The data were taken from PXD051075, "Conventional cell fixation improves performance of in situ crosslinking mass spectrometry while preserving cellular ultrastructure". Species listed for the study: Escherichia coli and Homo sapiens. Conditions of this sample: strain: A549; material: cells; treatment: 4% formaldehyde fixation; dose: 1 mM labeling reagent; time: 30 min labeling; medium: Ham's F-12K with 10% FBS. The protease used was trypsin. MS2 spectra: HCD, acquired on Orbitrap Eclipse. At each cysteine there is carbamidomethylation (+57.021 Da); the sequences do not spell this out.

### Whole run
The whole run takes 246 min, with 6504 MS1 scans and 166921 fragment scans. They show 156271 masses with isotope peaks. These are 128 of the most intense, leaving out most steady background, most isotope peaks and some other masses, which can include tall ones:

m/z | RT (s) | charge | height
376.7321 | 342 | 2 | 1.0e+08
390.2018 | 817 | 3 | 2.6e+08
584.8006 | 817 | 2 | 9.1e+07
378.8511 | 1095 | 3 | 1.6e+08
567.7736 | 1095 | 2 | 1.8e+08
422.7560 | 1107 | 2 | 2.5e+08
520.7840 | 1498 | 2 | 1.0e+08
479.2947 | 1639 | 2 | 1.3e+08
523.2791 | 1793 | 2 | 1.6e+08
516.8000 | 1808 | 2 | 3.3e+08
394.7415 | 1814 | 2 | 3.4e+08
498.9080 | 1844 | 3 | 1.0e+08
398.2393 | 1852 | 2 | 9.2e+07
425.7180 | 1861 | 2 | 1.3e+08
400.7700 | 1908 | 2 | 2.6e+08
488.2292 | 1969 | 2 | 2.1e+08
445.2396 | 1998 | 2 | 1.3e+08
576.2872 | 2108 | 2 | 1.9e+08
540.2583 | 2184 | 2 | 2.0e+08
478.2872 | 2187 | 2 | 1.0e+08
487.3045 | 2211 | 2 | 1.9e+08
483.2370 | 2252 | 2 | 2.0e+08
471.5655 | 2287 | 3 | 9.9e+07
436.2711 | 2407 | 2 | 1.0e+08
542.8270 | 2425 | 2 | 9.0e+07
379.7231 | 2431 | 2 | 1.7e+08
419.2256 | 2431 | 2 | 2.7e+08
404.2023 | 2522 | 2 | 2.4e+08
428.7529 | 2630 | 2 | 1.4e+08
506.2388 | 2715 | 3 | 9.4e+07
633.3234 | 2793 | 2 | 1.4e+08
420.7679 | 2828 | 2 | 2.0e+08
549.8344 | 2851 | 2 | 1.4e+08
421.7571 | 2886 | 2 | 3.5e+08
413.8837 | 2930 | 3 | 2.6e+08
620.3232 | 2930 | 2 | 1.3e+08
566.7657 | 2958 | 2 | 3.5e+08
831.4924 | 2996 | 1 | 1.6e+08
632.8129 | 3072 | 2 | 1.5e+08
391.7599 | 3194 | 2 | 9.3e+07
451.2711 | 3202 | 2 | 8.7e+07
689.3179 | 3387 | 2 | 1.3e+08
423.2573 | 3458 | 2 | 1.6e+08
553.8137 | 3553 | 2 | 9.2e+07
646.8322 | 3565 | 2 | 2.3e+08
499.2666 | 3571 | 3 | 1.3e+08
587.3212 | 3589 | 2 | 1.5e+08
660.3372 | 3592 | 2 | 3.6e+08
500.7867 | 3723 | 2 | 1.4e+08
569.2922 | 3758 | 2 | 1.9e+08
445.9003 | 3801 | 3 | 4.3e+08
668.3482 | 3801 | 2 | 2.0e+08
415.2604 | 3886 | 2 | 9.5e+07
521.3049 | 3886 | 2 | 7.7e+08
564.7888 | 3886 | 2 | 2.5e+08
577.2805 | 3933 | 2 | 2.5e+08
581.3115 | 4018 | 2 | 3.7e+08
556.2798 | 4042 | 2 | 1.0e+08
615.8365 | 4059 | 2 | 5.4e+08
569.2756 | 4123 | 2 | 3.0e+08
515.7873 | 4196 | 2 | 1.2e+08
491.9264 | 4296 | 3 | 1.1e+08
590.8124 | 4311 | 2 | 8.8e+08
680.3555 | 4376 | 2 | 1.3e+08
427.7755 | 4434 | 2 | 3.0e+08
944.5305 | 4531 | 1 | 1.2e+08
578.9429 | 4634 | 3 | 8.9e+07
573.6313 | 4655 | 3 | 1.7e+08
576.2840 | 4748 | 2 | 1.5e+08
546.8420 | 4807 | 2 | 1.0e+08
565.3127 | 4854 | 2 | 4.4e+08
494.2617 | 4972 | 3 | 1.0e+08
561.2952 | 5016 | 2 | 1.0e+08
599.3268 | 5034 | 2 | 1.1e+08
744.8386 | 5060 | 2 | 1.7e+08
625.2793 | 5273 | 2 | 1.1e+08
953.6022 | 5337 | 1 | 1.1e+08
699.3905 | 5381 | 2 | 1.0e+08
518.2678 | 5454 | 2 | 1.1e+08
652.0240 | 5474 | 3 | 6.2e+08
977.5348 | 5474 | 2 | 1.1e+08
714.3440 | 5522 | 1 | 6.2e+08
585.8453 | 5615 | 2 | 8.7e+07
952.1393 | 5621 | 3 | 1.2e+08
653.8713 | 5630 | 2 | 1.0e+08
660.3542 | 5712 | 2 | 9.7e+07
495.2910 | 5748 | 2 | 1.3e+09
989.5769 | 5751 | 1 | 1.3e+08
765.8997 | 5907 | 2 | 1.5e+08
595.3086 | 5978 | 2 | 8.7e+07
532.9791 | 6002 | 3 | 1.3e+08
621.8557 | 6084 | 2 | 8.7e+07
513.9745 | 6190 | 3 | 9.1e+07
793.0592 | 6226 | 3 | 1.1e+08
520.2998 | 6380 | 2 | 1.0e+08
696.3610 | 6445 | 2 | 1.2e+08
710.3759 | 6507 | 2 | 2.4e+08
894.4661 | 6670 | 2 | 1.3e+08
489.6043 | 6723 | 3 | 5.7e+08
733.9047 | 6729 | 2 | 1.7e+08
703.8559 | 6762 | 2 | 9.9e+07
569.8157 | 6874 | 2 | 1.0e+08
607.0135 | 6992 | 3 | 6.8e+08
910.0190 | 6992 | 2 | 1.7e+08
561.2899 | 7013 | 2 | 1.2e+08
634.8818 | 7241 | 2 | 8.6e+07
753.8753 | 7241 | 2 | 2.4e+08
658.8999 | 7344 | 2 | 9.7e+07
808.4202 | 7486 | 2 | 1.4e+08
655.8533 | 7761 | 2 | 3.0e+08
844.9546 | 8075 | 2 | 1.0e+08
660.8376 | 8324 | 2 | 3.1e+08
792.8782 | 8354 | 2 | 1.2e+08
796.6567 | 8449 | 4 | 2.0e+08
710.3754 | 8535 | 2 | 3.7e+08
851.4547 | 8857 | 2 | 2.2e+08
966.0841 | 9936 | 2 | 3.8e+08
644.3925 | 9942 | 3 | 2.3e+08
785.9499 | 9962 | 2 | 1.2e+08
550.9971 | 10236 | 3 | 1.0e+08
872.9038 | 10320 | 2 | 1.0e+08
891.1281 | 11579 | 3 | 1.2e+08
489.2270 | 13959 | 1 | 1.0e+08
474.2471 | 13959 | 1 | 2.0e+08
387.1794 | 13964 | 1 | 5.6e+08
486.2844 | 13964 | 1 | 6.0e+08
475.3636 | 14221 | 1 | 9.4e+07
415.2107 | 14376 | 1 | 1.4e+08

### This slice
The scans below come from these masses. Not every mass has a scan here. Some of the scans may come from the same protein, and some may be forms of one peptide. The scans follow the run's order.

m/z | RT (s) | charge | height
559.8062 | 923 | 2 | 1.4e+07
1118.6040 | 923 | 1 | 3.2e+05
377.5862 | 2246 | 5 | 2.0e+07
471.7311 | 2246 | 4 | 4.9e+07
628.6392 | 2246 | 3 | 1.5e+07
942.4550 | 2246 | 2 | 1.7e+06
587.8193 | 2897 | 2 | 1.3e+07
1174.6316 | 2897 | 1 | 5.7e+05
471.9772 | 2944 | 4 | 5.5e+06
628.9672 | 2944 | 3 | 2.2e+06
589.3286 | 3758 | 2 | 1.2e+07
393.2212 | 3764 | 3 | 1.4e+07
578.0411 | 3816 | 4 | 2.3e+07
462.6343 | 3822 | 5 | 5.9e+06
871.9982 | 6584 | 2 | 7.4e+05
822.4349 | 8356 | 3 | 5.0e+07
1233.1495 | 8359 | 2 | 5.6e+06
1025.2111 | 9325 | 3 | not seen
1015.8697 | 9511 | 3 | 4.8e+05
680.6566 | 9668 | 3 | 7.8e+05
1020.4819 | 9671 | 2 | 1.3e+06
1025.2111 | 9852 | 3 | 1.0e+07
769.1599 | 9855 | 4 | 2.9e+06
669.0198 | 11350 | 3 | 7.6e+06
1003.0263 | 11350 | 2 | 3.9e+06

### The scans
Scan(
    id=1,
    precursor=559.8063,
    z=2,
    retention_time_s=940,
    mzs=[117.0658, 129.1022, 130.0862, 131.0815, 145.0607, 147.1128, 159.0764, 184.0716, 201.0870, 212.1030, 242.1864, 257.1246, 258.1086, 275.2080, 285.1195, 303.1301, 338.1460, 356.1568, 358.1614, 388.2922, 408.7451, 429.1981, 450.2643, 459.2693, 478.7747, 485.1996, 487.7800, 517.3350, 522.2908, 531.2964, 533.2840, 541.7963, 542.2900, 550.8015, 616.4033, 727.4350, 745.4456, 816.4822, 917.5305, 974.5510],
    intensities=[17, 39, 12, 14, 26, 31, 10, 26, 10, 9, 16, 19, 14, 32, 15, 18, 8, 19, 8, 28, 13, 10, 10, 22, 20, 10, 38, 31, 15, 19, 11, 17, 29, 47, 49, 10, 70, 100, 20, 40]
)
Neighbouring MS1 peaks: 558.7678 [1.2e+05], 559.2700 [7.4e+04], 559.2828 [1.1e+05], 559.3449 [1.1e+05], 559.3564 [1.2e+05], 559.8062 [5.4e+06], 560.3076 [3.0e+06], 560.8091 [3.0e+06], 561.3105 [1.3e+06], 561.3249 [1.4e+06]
Likeliest peptide: GSGTAEVELKK - almost certain
Fragment annotation: 117.0658 -> a2, 129.1022 -> y1-H2O, 130.0862 -> y1-NH3, 131.0815 -> internal-GT-CO, 145.0607 -> b2, 147.1128 -> y1, 159.0764 -> internal-GT, 184.0716 -> b3-H2O, 201.0870 -> internal-AE, 242.1864 -> internal-LK, 275.2080 -> y2, 285.1195 -> b4-H2O, 303.1301 -> b4, 356.1568 -> b5-H2O, 358.1614 -> internal-EVE, 388.2922 -> y3, 408.7451 -> y7++, 429.1981 -> internal-AEVE, 450.2643 -> y8-H2O++, 459.2693 -> y8++, 478.7747 -> y9-H2O++, 485.1996 -> b6-H2O, 487.7800 -> y9++, 517.3350 -> y4, 522.2908 -> y10-H2O++, 531.2964 -> y10++, 550.8015 -> parent-H2O++, 616.4033 -> y5, 727.4350 -> y6-H2O, 745.4456 -> y6, 816.4822 -> y7, 917.5305 -> y8, 974.5510 -> y9

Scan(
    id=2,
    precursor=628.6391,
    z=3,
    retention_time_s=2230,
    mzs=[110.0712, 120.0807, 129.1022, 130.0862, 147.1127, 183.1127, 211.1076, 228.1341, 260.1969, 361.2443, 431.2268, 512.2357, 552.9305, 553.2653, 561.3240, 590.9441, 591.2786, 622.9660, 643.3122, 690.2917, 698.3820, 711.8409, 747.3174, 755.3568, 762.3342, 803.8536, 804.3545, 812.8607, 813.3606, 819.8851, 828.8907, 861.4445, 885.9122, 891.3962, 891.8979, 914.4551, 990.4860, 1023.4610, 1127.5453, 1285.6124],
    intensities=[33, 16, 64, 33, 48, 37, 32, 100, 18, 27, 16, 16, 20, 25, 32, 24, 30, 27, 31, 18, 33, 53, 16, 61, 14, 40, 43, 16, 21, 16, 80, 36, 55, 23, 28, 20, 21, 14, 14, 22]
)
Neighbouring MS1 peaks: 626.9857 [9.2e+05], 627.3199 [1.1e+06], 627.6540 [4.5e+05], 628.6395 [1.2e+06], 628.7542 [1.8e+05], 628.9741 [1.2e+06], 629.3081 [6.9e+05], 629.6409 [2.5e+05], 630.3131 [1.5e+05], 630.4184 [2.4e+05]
Likeliest peptide: LNFSHGTHEYHAETIK - almost certain
Fragment annotation: 110.0712 -> immonium H, 120.0807 -> immonium F, 129.1022 -> y1-H2O, 130.0862 -> y1-NH3, 147.1127 -> y1, 211.1076 -> b2-NH3, 228.1341 -> b2, 260.1969 -> y2, 361.2443 -> y3, 431.2268 -> y7++, 512.2357 -> b9++, 552.9305 -> y14+++, 553.2653 -> y14+++ M+1, 561.3240 -> y5, 590.9441 -> y15+++, 591.2786 -> y15+++ M+1, 622.9660 -> parent-NH3+++, 643.3122 -> y11++, 698.3820 -> y6, 711.8409 -> y12++, 755.3568 -> y13++, 762.3342 -> b13++, 803.8536 -> b14-H2O++, 804.3545 -> b14-H2O++ M+1, 812.8607 -> b14++, 813.3606 -> b14++ M+1, 819.8851 -> y14-H2O++, 828.8907 -> y14++, 861.4445 -> y7, 885.9122 -> y15++, 990.4860 -> y8, 1023.4610 -> b9, 1127.5453 -> y9, 1285.6124 -> y11

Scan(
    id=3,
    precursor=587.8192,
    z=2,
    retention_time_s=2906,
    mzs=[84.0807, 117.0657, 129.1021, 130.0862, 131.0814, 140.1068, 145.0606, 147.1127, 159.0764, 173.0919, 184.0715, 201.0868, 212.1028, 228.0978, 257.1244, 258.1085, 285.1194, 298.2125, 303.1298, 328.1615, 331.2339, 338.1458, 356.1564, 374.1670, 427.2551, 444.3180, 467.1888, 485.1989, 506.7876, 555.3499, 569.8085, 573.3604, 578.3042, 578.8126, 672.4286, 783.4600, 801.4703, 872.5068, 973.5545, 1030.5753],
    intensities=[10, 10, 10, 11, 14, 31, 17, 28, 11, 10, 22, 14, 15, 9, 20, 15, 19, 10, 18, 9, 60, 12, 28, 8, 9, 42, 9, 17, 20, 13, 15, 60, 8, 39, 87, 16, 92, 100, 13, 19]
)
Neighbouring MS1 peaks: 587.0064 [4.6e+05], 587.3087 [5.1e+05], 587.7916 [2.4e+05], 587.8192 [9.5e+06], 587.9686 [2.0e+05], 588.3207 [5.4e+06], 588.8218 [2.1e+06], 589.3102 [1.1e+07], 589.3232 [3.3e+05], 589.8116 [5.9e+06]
Relative to scan 1, the neutral mass is about 56.03 Da heavier. Shared peaks include scan 1's b2, b4 and y1. Moved by the same mass: scan 1's y2 to 331.2339, y3 to 444.3180, y4 to 573.3604, y5 to 672.4286, y6 to 801.4703.
Likeliest peptide: GSGTAEVELK(prop)K - highly likely
Fragment annotation: 84.0807 -> immonium K-NH3, 117.0657 -> a2, 129.1021 -> y1-H2O, 130.0862 -> y1-NH3, 131.0814 -> internal-GT-CO, 145.0606 -> b2, 147.1127 -> y1, 159.0764 -> internal-GT, 173.0919 -> internal-TA, 184.0715 -> b3-H2O, 201.0868 -> internal-AE, 285.1194 -> b4-H2O, 298.2125 -> internal-LK(prop), 303.1298 -> b4, 331.2339 -> y2, 356.1564 -> b5-H2O, 374.1670 -> b5, 427.2551 -> internal-ELK(prop), 444.3180 -> y3, 485.1989 -> b6-H2O, 506.7876 -> y9-H2O++, 555.3499 -> y4-H2O, 573.3604 -> y4, 578.8126 -> parent-H2O++, 672.4286 -> y5, 783.4600 -> y6-H2O, 801.4703 -> y6, 872.5068 -> y7, 973.5545 -> y8, 1030.5753 -> y9

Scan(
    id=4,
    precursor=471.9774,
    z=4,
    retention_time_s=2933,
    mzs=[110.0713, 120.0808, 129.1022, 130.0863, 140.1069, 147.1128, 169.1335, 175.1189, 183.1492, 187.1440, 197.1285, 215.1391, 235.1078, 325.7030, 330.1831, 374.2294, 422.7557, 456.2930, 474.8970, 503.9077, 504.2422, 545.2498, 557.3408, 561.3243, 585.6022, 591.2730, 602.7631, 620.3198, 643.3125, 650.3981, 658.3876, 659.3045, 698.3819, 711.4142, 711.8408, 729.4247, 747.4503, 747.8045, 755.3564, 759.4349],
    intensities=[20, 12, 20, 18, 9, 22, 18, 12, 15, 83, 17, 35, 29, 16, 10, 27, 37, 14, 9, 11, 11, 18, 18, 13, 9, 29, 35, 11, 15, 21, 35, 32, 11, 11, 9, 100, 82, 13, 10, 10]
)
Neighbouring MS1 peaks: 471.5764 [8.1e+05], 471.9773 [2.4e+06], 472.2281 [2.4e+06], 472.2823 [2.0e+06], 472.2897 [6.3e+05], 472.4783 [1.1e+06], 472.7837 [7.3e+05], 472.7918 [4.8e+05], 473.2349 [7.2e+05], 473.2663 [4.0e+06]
Compared with scan 2, the neutral mass is about 0.99 Da heavier. Recurring here: scan 2's y1, y5, y6, y11++, y12++ and y13++. Moved by the same mass, divided by the ion's charge: scan 2's y15+++ to 591.2730.
Likeliest peptide: LN(deam)FSHGTHEYHAETIK - highly likely
Fragment annotation: 110.0713 -> immonium H, 120.0808 -> immonium F, 129.1022 -> y1-H2O, 130.0863 -> y1-NH3, 147.1128 -> y1, 474.8970 -> y12+++, 503.9077 -> y13+++, 504.2422 -> y13+++ M+1, 561.3243 -> y5, 591.2730 -> y15+++, 643.3125 -> y11++, 698.3819 -> y6, 711.8408 -> y12++, 755.3564 -> y13++

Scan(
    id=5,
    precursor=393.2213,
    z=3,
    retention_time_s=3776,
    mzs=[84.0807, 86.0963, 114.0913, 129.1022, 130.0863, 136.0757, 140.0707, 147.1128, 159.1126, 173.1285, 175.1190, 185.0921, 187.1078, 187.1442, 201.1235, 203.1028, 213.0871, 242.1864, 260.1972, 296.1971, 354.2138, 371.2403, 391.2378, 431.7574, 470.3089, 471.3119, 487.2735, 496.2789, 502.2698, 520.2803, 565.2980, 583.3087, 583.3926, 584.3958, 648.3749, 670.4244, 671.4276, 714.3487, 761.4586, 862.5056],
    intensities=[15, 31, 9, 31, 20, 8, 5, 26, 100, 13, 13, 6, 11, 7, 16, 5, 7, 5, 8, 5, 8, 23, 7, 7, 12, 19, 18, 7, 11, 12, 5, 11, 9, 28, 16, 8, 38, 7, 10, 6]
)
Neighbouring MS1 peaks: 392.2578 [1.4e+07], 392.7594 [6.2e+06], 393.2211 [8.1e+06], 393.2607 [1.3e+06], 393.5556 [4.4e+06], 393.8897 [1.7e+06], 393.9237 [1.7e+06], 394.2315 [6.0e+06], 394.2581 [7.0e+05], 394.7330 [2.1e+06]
Likeliest peptide: SVETLKEMIK - almost certain
Fragment annotation: 84.0807 -> immonium K-NH3, 86.0963 -> immonium L/I, 129.1022 -> y1-H2O, 130.0863 -> y1-NH3, 147.1128 -> y1, 159.1126 -> a2, 187.1078 -> b2, 242.1864 -> y2-H2O, 260.1972 -> y2, 391.2378 -> y3, 431.7574 -> y7++, 487.2735 -> y8-H2O++, 496.2789 -> y8++, 502.2698 -> y4-H2O, 520.2803 -> y4, 648.3749 -> y5, 761.4586 -> y6, 862.5056 -> y7

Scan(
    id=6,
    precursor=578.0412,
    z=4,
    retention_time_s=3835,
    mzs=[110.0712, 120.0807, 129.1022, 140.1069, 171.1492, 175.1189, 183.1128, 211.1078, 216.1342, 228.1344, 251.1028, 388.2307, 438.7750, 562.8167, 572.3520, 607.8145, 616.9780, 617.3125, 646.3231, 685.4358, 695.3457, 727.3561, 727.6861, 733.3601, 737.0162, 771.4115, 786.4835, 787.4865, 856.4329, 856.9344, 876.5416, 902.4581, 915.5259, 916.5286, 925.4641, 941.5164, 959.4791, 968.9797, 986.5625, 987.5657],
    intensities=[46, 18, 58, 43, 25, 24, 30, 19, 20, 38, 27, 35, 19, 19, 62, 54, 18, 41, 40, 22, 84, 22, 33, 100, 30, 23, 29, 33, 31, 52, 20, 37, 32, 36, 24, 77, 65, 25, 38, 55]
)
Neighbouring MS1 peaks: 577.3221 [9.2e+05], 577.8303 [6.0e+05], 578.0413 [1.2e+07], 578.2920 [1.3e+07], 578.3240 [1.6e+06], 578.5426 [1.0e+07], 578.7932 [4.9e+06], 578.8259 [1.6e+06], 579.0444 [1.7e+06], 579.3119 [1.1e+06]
Likeliest peptide: LNFSHGTHEYHAETIK(prop)NVR - about even
Fragment annotation: 110.0712 -> immonium H, 120.0807 -> immonium F, 175.1189 -> y1, 211.1078 -> b2-NH3, 228.1344 -> b2, 388.2307 -> y3, 572.3520 -> y4, 685.4358 -> y5, 786.4835 -> y6, 915.5259 -> y7, 916.5286 -> y7 M+1, 986.5625 -> y8

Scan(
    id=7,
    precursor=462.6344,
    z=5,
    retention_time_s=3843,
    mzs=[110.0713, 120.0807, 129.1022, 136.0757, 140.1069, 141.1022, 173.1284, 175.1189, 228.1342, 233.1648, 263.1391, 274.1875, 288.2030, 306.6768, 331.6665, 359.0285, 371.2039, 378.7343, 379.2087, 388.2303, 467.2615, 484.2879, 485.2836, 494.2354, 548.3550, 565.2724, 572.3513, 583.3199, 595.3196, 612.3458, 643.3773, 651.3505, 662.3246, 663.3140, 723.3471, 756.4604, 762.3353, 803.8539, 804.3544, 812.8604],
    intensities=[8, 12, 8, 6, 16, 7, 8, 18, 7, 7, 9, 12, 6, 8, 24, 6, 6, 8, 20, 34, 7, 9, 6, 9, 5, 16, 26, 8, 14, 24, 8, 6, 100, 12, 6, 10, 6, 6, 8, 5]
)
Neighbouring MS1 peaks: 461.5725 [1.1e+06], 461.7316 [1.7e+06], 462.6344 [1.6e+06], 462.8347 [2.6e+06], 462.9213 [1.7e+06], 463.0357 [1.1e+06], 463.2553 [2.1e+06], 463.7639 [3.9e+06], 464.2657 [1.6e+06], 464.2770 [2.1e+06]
Likeliest peptide: LNFSHGTHEYHAETIK(prop)NVR - about even
Fragment annotation: 110.0713 -> immonium H, 120.0807 -> immonium F, 136.0757 -> immonium Y, 175.1189 -> y1, 228.1342 -> b2, 274.1875 -> y2, 371.2039 -> y3-NH3, 388.2303 -> y3, 572.3513 -> y4, 762.3353 -> b13++, 803.8539 -> b14-H2O++, 804.3544 -> b14-NH3++, 812.8604 -> b14++

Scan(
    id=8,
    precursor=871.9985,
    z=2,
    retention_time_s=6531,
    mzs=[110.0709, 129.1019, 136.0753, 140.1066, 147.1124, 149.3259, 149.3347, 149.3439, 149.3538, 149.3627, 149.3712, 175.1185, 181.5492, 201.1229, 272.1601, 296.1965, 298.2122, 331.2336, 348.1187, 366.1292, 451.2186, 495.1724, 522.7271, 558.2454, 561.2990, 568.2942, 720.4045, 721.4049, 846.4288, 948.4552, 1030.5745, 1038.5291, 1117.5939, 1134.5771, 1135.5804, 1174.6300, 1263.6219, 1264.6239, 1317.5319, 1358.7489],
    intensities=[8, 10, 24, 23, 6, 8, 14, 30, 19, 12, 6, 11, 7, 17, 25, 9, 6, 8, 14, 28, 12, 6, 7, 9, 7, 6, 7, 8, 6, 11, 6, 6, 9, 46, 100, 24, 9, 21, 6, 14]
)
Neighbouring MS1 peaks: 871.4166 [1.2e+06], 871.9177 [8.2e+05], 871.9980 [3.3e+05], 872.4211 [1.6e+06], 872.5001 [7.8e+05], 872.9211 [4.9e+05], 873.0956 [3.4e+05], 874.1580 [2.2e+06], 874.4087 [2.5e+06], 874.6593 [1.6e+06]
Likeliest peptide: TGLIK(prop)GSGTAEVELK(prop)K - about even
Fragment annotation: 129.1019 -> y1-H2O, 147.1124 -> y1, 272.1601 -> b3, 331.2336 -> y2, 1030.5745 -> y9, 1174.6300 -> y11, 1358.7489 -> y12

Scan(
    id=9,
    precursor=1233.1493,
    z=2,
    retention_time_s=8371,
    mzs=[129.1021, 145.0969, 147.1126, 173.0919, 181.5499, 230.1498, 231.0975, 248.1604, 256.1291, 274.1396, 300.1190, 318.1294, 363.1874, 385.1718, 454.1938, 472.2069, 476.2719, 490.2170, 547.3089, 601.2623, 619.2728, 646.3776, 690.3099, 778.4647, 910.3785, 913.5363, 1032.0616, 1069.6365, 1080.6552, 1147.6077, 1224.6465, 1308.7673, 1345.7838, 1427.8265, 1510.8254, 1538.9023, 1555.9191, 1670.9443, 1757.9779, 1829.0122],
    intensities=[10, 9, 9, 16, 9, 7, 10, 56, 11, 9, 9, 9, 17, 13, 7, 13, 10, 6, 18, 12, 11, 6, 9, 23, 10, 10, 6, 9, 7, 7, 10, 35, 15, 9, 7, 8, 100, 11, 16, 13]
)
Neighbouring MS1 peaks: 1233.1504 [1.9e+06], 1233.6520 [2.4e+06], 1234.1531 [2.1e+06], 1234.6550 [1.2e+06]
Likeliest peptide: TATESFASDPILYRPVAVALDTK - almost certain
Fragment annotation: 129.1021 -> y1-H2O, 145.0969 -> a2, 147.1126 -> y1, 173.0919 -> b2, 230.1498 -> y2-H2O, 231.0975 -> internal-TE, 248.1604 -> y2, 256.1291 -> b3-H2O, 274.1396 -> b3, 300.1190 -> internal-SDP, 318.1294 -> internal-TES, 363.1874 -> y3, 385.1718 -> b4-H2O, 472.2069 -> b5-H2O, 476.2719 -> y4, 490.2170 -> b5, 547.3089 -> y5, 619.2728 -> b6-H2O, 646.3776 -> y6, 690.3099 -> b7-H2O, 778.4647 -> y14++, 910.3785 -> b9, 913.5363 -> y9, 1032.0616 -> y19++, 1069.6365 -> y10, 1224.6465 -> parent-NH3++, 1345.7838 -> y12, 1538.9023 -> y14-NH3, 1555.9191 -> y14, 1670.9443 -> y15, 1757.9779 -> y16, 1829.0122 -> y17

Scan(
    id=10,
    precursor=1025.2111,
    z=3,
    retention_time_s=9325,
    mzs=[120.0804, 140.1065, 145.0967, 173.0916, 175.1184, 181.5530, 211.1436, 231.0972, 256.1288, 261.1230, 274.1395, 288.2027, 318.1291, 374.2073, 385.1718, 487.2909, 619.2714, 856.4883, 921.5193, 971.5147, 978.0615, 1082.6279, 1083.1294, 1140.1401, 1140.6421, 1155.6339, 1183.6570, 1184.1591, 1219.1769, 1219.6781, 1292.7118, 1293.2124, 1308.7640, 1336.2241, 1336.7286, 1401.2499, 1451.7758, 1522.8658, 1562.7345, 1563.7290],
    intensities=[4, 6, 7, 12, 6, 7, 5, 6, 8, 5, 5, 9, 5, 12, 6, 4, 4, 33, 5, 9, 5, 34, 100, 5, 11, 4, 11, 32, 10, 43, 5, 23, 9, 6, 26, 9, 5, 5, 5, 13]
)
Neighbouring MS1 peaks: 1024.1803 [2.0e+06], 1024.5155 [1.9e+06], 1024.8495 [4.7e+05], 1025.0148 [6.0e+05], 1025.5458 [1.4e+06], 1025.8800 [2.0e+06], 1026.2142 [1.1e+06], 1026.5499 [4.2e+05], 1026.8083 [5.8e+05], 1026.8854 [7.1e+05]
Likeliest peptide: TATESFASDPILYRPVAVALDTK(prop)GPEIR - less likely
Fragment annotation: 120.0804 -> immonium F, 145.0967 -> a2, 173.0916 -> b2, 175.1184 -> y1, 256.1288 -> b3-H2O, 274.1395 -> b3, 288.2027 -> y2, 318.1291 -> internal-TES, 385.1718 -> b4-H2O, 487.2909 -> internal-PILY, 619.2714 -> b6-H2O, 856.4883 -> y7, 971.5147 -> y8, 1082.6279 -> y19++, 1140.1401 -> y20++, 1140.6421 -> y20++ M+1, 1155.6339 -> y10, 1183.6570 -> y21++, 1219.1769 -> y22++, 1292.7118 -> y23++, 1336.2241 -> y24++

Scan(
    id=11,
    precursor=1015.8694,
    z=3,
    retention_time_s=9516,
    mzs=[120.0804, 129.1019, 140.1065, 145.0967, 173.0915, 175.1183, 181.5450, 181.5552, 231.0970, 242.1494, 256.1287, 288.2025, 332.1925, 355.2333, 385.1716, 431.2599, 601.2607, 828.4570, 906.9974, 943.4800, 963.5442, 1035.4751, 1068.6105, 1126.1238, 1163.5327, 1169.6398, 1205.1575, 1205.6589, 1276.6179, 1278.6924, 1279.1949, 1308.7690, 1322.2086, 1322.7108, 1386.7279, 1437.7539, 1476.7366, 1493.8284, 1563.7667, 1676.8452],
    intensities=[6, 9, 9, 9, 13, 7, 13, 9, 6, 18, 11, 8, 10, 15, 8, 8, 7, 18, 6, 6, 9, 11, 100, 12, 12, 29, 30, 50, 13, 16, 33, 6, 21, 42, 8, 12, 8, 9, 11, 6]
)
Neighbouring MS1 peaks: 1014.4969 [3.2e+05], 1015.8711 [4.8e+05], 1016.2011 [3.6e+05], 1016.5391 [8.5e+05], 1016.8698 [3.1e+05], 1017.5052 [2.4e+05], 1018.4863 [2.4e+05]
Compared with scan 9, the neutral mass is about 580.30 Da heavier. The peaks in common include scan 9's b2. Shifted by that mass, divided by the ion's charge: scan 9's y2 to 828.4570 (y7 here), y3 to 943.4800 (y8 here), y9 to 1493.8284 (y14 here), y14++ to 1068.6105 (y19++ here), y19++ to 1322.2086 (y24++ here).
Likeliest peptide: TATESFASDPILYRPVAVALDTK(fo)GPEIR - about even / TATESFASDPILYRPVAVALDT(fo)KGPEIR - less likely
Positional isomers that this scan does not fully resolve.
Fragment annotation for the leading candidate: 120.0804 -> immonium F, 145.0967 -> a2, 173.0915 -> b2, 175.1183 -> y1, 231.0970 -> internal-TE, 242.1494 -> internal-AVA, 256.1287 -> b3-H2O, 288.2025 -> y2, 355.2333 -> internal-AVAL, 385.1716 -> b4-H2O, 828.4570 -> y7, 906.9974 -> y16++, 943.4800 -> y8, 963.5442 -> y17++, 1068.6105 -> y19++, 1126.1238 -> y20++, 1169.6398 -> y21++, 1205.1575 -> y22++, 1205.6589 -> y22++ M+1, 1278.6924 -> y23++, 1279.1949 -> y23++ M+1, 1322.2086 -> y24++, 1322.7108 -> y24++ M+1, 1386.7279 -> y25++, 1493.8284 -> y14

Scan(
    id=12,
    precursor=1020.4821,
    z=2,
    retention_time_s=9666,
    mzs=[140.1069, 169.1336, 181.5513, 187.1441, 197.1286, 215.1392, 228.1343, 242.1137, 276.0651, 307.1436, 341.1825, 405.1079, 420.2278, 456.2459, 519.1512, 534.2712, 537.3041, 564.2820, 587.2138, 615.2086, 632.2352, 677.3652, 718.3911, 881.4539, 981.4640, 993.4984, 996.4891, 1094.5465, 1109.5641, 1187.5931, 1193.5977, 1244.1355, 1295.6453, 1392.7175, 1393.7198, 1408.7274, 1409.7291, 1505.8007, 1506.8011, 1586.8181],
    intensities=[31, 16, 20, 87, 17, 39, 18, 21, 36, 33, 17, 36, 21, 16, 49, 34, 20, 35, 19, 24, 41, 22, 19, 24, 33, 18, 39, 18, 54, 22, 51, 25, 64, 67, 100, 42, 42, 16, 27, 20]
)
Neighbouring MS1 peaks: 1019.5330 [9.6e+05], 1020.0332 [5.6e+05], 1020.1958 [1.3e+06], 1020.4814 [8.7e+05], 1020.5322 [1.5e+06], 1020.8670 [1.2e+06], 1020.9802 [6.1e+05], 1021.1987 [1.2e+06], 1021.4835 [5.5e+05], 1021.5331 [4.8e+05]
Likeliest peptide: CDENILWLDYK(prop)NICK - highly likely
Fragment annotation: 276.0651 -> b2, 307.1436 -> y2, 405.1079 -> b3, 420.2278 -> y3, 519.1512 -> b4, 534.2712 -> y4, 615.2086 -> b5-NH3, 632.2352 -> b5, 718.3911 -> y5, 881.4539 -> y6, 996.4891 -> y7, 1109.5641 -> y8, 1295.6453 -> y9, 1408.7274 -> y10, 1409.7291 -> y10 M+1

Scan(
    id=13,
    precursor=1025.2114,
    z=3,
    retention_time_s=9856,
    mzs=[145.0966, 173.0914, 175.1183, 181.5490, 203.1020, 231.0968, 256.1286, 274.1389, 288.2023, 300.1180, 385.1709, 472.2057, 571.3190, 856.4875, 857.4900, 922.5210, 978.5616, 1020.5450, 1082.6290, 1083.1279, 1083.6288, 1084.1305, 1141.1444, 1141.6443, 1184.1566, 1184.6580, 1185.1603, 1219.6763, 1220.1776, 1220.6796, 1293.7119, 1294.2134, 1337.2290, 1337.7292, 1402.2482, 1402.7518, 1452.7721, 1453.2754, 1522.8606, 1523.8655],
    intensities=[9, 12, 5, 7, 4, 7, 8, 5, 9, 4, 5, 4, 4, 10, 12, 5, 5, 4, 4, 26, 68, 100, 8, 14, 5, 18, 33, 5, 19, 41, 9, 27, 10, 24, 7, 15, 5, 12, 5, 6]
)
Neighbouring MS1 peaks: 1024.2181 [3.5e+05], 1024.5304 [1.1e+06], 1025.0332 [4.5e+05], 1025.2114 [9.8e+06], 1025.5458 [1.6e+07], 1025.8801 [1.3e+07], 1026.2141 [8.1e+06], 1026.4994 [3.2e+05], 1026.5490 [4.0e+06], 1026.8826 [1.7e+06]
Likeliest peptide: TATESFASDPILYRPVAVALDTK(prop)GPEIR - less likely
Fragment annotation: 145.0966 -> a2, 173.0914 -> b2, 175.1183 -> y1, 256.1286 -> b3-H2O, 274.1389 -> b3, 288.2023 -> y2, 385.1709 -> b4-H2O, 472.2057 -> b5-H2O, 571.3190 -> y5, 856.4875 -> y7, 1082.6290 -> y19++

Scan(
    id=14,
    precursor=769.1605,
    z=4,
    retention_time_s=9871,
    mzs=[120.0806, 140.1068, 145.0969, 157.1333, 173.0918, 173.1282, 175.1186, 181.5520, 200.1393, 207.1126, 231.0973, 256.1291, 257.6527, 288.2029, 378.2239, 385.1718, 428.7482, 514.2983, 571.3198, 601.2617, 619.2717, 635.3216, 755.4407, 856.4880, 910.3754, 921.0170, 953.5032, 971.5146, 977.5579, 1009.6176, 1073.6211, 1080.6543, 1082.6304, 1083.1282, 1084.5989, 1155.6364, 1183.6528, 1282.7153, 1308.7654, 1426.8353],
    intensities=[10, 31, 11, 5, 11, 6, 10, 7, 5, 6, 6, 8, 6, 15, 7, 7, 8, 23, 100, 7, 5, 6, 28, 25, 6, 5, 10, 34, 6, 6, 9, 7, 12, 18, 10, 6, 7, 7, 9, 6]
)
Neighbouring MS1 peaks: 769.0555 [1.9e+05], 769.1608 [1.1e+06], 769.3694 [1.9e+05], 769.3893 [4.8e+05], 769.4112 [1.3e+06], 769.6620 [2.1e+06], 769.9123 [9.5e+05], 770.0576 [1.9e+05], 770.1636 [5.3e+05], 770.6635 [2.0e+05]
Compared with scan 9, the neutral mass is about 608.33 Da heavier. Recurring here: that scan's b2 and b9. Shifted by that mass: that scan's y1 to 755.4407 (y6 here), y2 to 856.4880 (y7 here), y3 to 971.5146 (y8 here), y4 to 1084.5989 (y9 here), y5 to 1155.6364 (y10 here).
Likeliest peptide: TATESFASDPILYRPVAVALDTK(prop)GPEIR - highly likely
Fragment annotation: 120.0806 -> immonium F, 145.0969 -> a2, 173.0918 -> b2, 175.1186 -> y1, 231.0973 -> internal-TE, 256.1291 -> b3-H2O, 257.6527 -> y4++, 288.2029 -> y2, 378.2239 -> y6++, 385.1718 -> b4-H2O, 428.7482 -> y7++, 514.2983 -> y4, 571.3198 -> y5, 619.2717 -> b6-H2O, 755.4407 -> y6, 856.4880 -> y7, 910.3754 -> b9, 921.0170 -> y16++, 953.5032 -> y8-H2O, 971.5146 -> y8, 977.5579 -> y17++, 1073.6211 -> y19-H2O++, 1082.6304 -> y19++, 1083.1282 -> y19++ M+1, 1084.5989 -> y9, 1155.6364 -> y10, 1183.6528 -> y21++

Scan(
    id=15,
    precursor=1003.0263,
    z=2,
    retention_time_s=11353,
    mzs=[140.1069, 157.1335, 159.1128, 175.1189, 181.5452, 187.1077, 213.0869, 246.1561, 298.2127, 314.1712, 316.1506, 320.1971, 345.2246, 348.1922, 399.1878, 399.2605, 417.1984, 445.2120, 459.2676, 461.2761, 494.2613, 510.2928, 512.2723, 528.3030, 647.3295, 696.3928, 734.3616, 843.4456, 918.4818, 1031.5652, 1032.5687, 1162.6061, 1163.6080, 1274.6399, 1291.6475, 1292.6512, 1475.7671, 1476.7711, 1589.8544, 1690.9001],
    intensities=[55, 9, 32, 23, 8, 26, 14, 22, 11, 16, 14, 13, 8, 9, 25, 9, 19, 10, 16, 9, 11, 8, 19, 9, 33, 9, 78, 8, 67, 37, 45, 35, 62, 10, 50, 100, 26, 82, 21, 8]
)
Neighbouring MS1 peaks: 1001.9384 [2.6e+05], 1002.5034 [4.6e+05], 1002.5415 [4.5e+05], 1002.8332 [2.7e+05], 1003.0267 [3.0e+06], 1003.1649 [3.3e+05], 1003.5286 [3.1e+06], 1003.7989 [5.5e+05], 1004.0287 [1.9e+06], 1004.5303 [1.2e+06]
Likeliest peptide: SVETLK(prop)EMIK(prop)SGMNVAR - highly likely
Fragment annotation: 159.1128 -> a2, 175.1189 -> y1, 187.1077 -> b2, 246.1561 -> y2, 298.2127 -> internal-LK(prop), 314.1712 -> internal-K(prop)E, 316.1506 -> b3, 345.2246 -> y3, 399.1878 -> b4-H2O, 399.2605 -> internal-TLK(prop), 417.1984 -> b4, 445.2120 -> internal-K(prop)EM, 459.2676 -> y4, 512.2723 -> b5-H2O, 528.3030 -> internal-ETLK(prop), 647.3295 -> y6, 696.3928 -> b6-H2O, 734.3616 -> y7, 843.4456 -> b7, 918.4818 -> y8, 1031.5652 -> y9, 1032.5687 -> y9 M+1, 1162.6061 -> y10, 1291.6475 -> y11, 1475.7671 -> y12

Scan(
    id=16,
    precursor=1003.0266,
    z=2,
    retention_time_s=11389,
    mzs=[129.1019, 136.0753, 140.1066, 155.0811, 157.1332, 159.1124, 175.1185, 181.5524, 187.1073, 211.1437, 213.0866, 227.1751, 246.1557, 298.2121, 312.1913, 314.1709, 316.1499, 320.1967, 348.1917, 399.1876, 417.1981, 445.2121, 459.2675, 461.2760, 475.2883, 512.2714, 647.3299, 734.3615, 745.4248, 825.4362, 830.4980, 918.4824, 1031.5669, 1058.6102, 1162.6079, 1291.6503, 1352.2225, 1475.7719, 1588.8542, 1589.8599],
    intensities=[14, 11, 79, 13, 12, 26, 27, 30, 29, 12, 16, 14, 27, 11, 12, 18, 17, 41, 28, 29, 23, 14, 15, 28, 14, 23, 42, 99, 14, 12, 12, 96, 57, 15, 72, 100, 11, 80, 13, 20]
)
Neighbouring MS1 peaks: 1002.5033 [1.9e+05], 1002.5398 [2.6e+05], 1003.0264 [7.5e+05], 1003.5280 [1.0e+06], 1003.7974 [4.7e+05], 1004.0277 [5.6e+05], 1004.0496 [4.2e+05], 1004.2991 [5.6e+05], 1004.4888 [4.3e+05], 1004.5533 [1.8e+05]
Same precursor as scan 15. The peaks in common include that scan's y4, y6, y7, y8, y9, y10, y11 and y12.
Likeliest peptide: SVETLK(prop)EMIK(prop)SGMNVAR - highly likely
Fragment annotation: 159.1124 -> a2, 175.1185 -> y1, 187.1073 -> b2, 246.1557 -> y2, 298.2121 -> internal-LK(prop), 314.1709 -> internal-K(prop)E, 316.1499 -> b3, 399.1876 -> b4-H2O, 417.1981 -> b4, 445.2121 -> internal-K(prop)EM, 459.2675 -> y4, 512.2714 -> b5-H2O, 647.3299 -> y6, 734.3615 -> y7, 825.4362 -> b7-H2O, 918.4824 -> y8, 1031.5669 -> y9, 1162.6079 -> y10, 1291.6503 -> y11, 1475.7719 -> y12, 1588.8542 -> y13, 1589.8599 -> y13 M+1

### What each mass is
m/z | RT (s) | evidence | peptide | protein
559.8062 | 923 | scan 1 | GSGTAEVELKK | PKM
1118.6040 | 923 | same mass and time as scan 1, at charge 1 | GSGTAEVELKK | PKM
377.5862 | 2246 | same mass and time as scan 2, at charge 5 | LNFSHGTHEYHAETIK | PKM
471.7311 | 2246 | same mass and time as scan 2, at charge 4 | LNFSHGTHEYHAETIK | PKM
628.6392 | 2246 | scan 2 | LNFSHGTHEYHAETIK | PKM
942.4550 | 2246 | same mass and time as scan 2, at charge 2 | LNFSHGTHEYHAETIK | PKM
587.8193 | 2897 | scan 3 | GSGTAEVELK(prop)K | PKM
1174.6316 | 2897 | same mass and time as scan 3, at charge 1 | GSGTAEVELK(prop)K | PKM
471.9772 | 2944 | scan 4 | LN(deam)FSHGTHEYHAETIK | PKM
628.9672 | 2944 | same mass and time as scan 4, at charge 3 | LN(deam)FSHGTHEYHAETIK | PKM
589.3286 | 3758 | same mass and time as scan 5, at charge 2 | SVETLKEMIK | PKM
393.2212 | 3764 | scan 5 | SVETLKEMIK | PKM
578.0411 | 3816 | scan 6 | LNFSHGTHEYHAETIK(prop)NVR (only a guess) | PKM, if the peptide is right
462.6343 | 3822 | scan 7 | LNFSHGTHEYHAETIK(prop)NVR (only a guess) | PKM, if the peptide is right
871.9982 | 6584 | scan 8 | TGLIK(prop)GSGTAEVELK(prop)K (only a guess) | PKM, if the peptide is right
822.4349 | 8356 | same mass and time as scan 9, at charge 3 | TATESFASDPILYRPVAVALDTK | PKM
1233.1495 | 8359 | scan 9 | TATESFASDPILYRPVAVALDTK | PKM
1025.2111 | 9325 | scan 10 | TATESFASDPILYRPVAVALDTK(prop)GPEIR (only a guess) | PKM, if the peptide is right
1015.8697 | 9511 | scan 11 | TATESFASDPILYRPVAVALDTK(fo)GPEIR (uncertain) | PKM, if the peptide is right
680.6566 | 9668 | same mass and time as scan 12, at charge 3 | CDENILWLDYK(prop)NICK | PKM
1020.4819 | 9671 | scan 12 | CDENILWLDYK(prop)NICK | PKM
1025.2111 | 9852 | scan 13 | TATESFASDPILYRPVAVALDTK(prop)GPEIR (only a guess) | PKM, if the peptide is right
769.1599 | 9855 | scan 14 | TATESFASDPILYRPVAVALDTK(prop)GPEIR | PKM
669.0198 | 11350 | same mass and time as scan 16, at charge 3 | SVETLK(prop)EMIK(prop)SGMNVAR | PKM
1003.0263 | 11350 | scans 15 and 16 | SVETLK(prop)EMIK(prop)SGMNVAR | PKM

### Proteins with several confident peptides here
- Scans 1, 2, 3, 4, 5, 9, 12, 14, 15 and 16: 7 peptides of Pyruvate kinase PKM (PKM, P14618). These scans cover residues 57-89, 93-120, 126-136 and 152-166 of its 531 residues. Scans 6, 7, 8, 10, 11 and 13 may belong here too.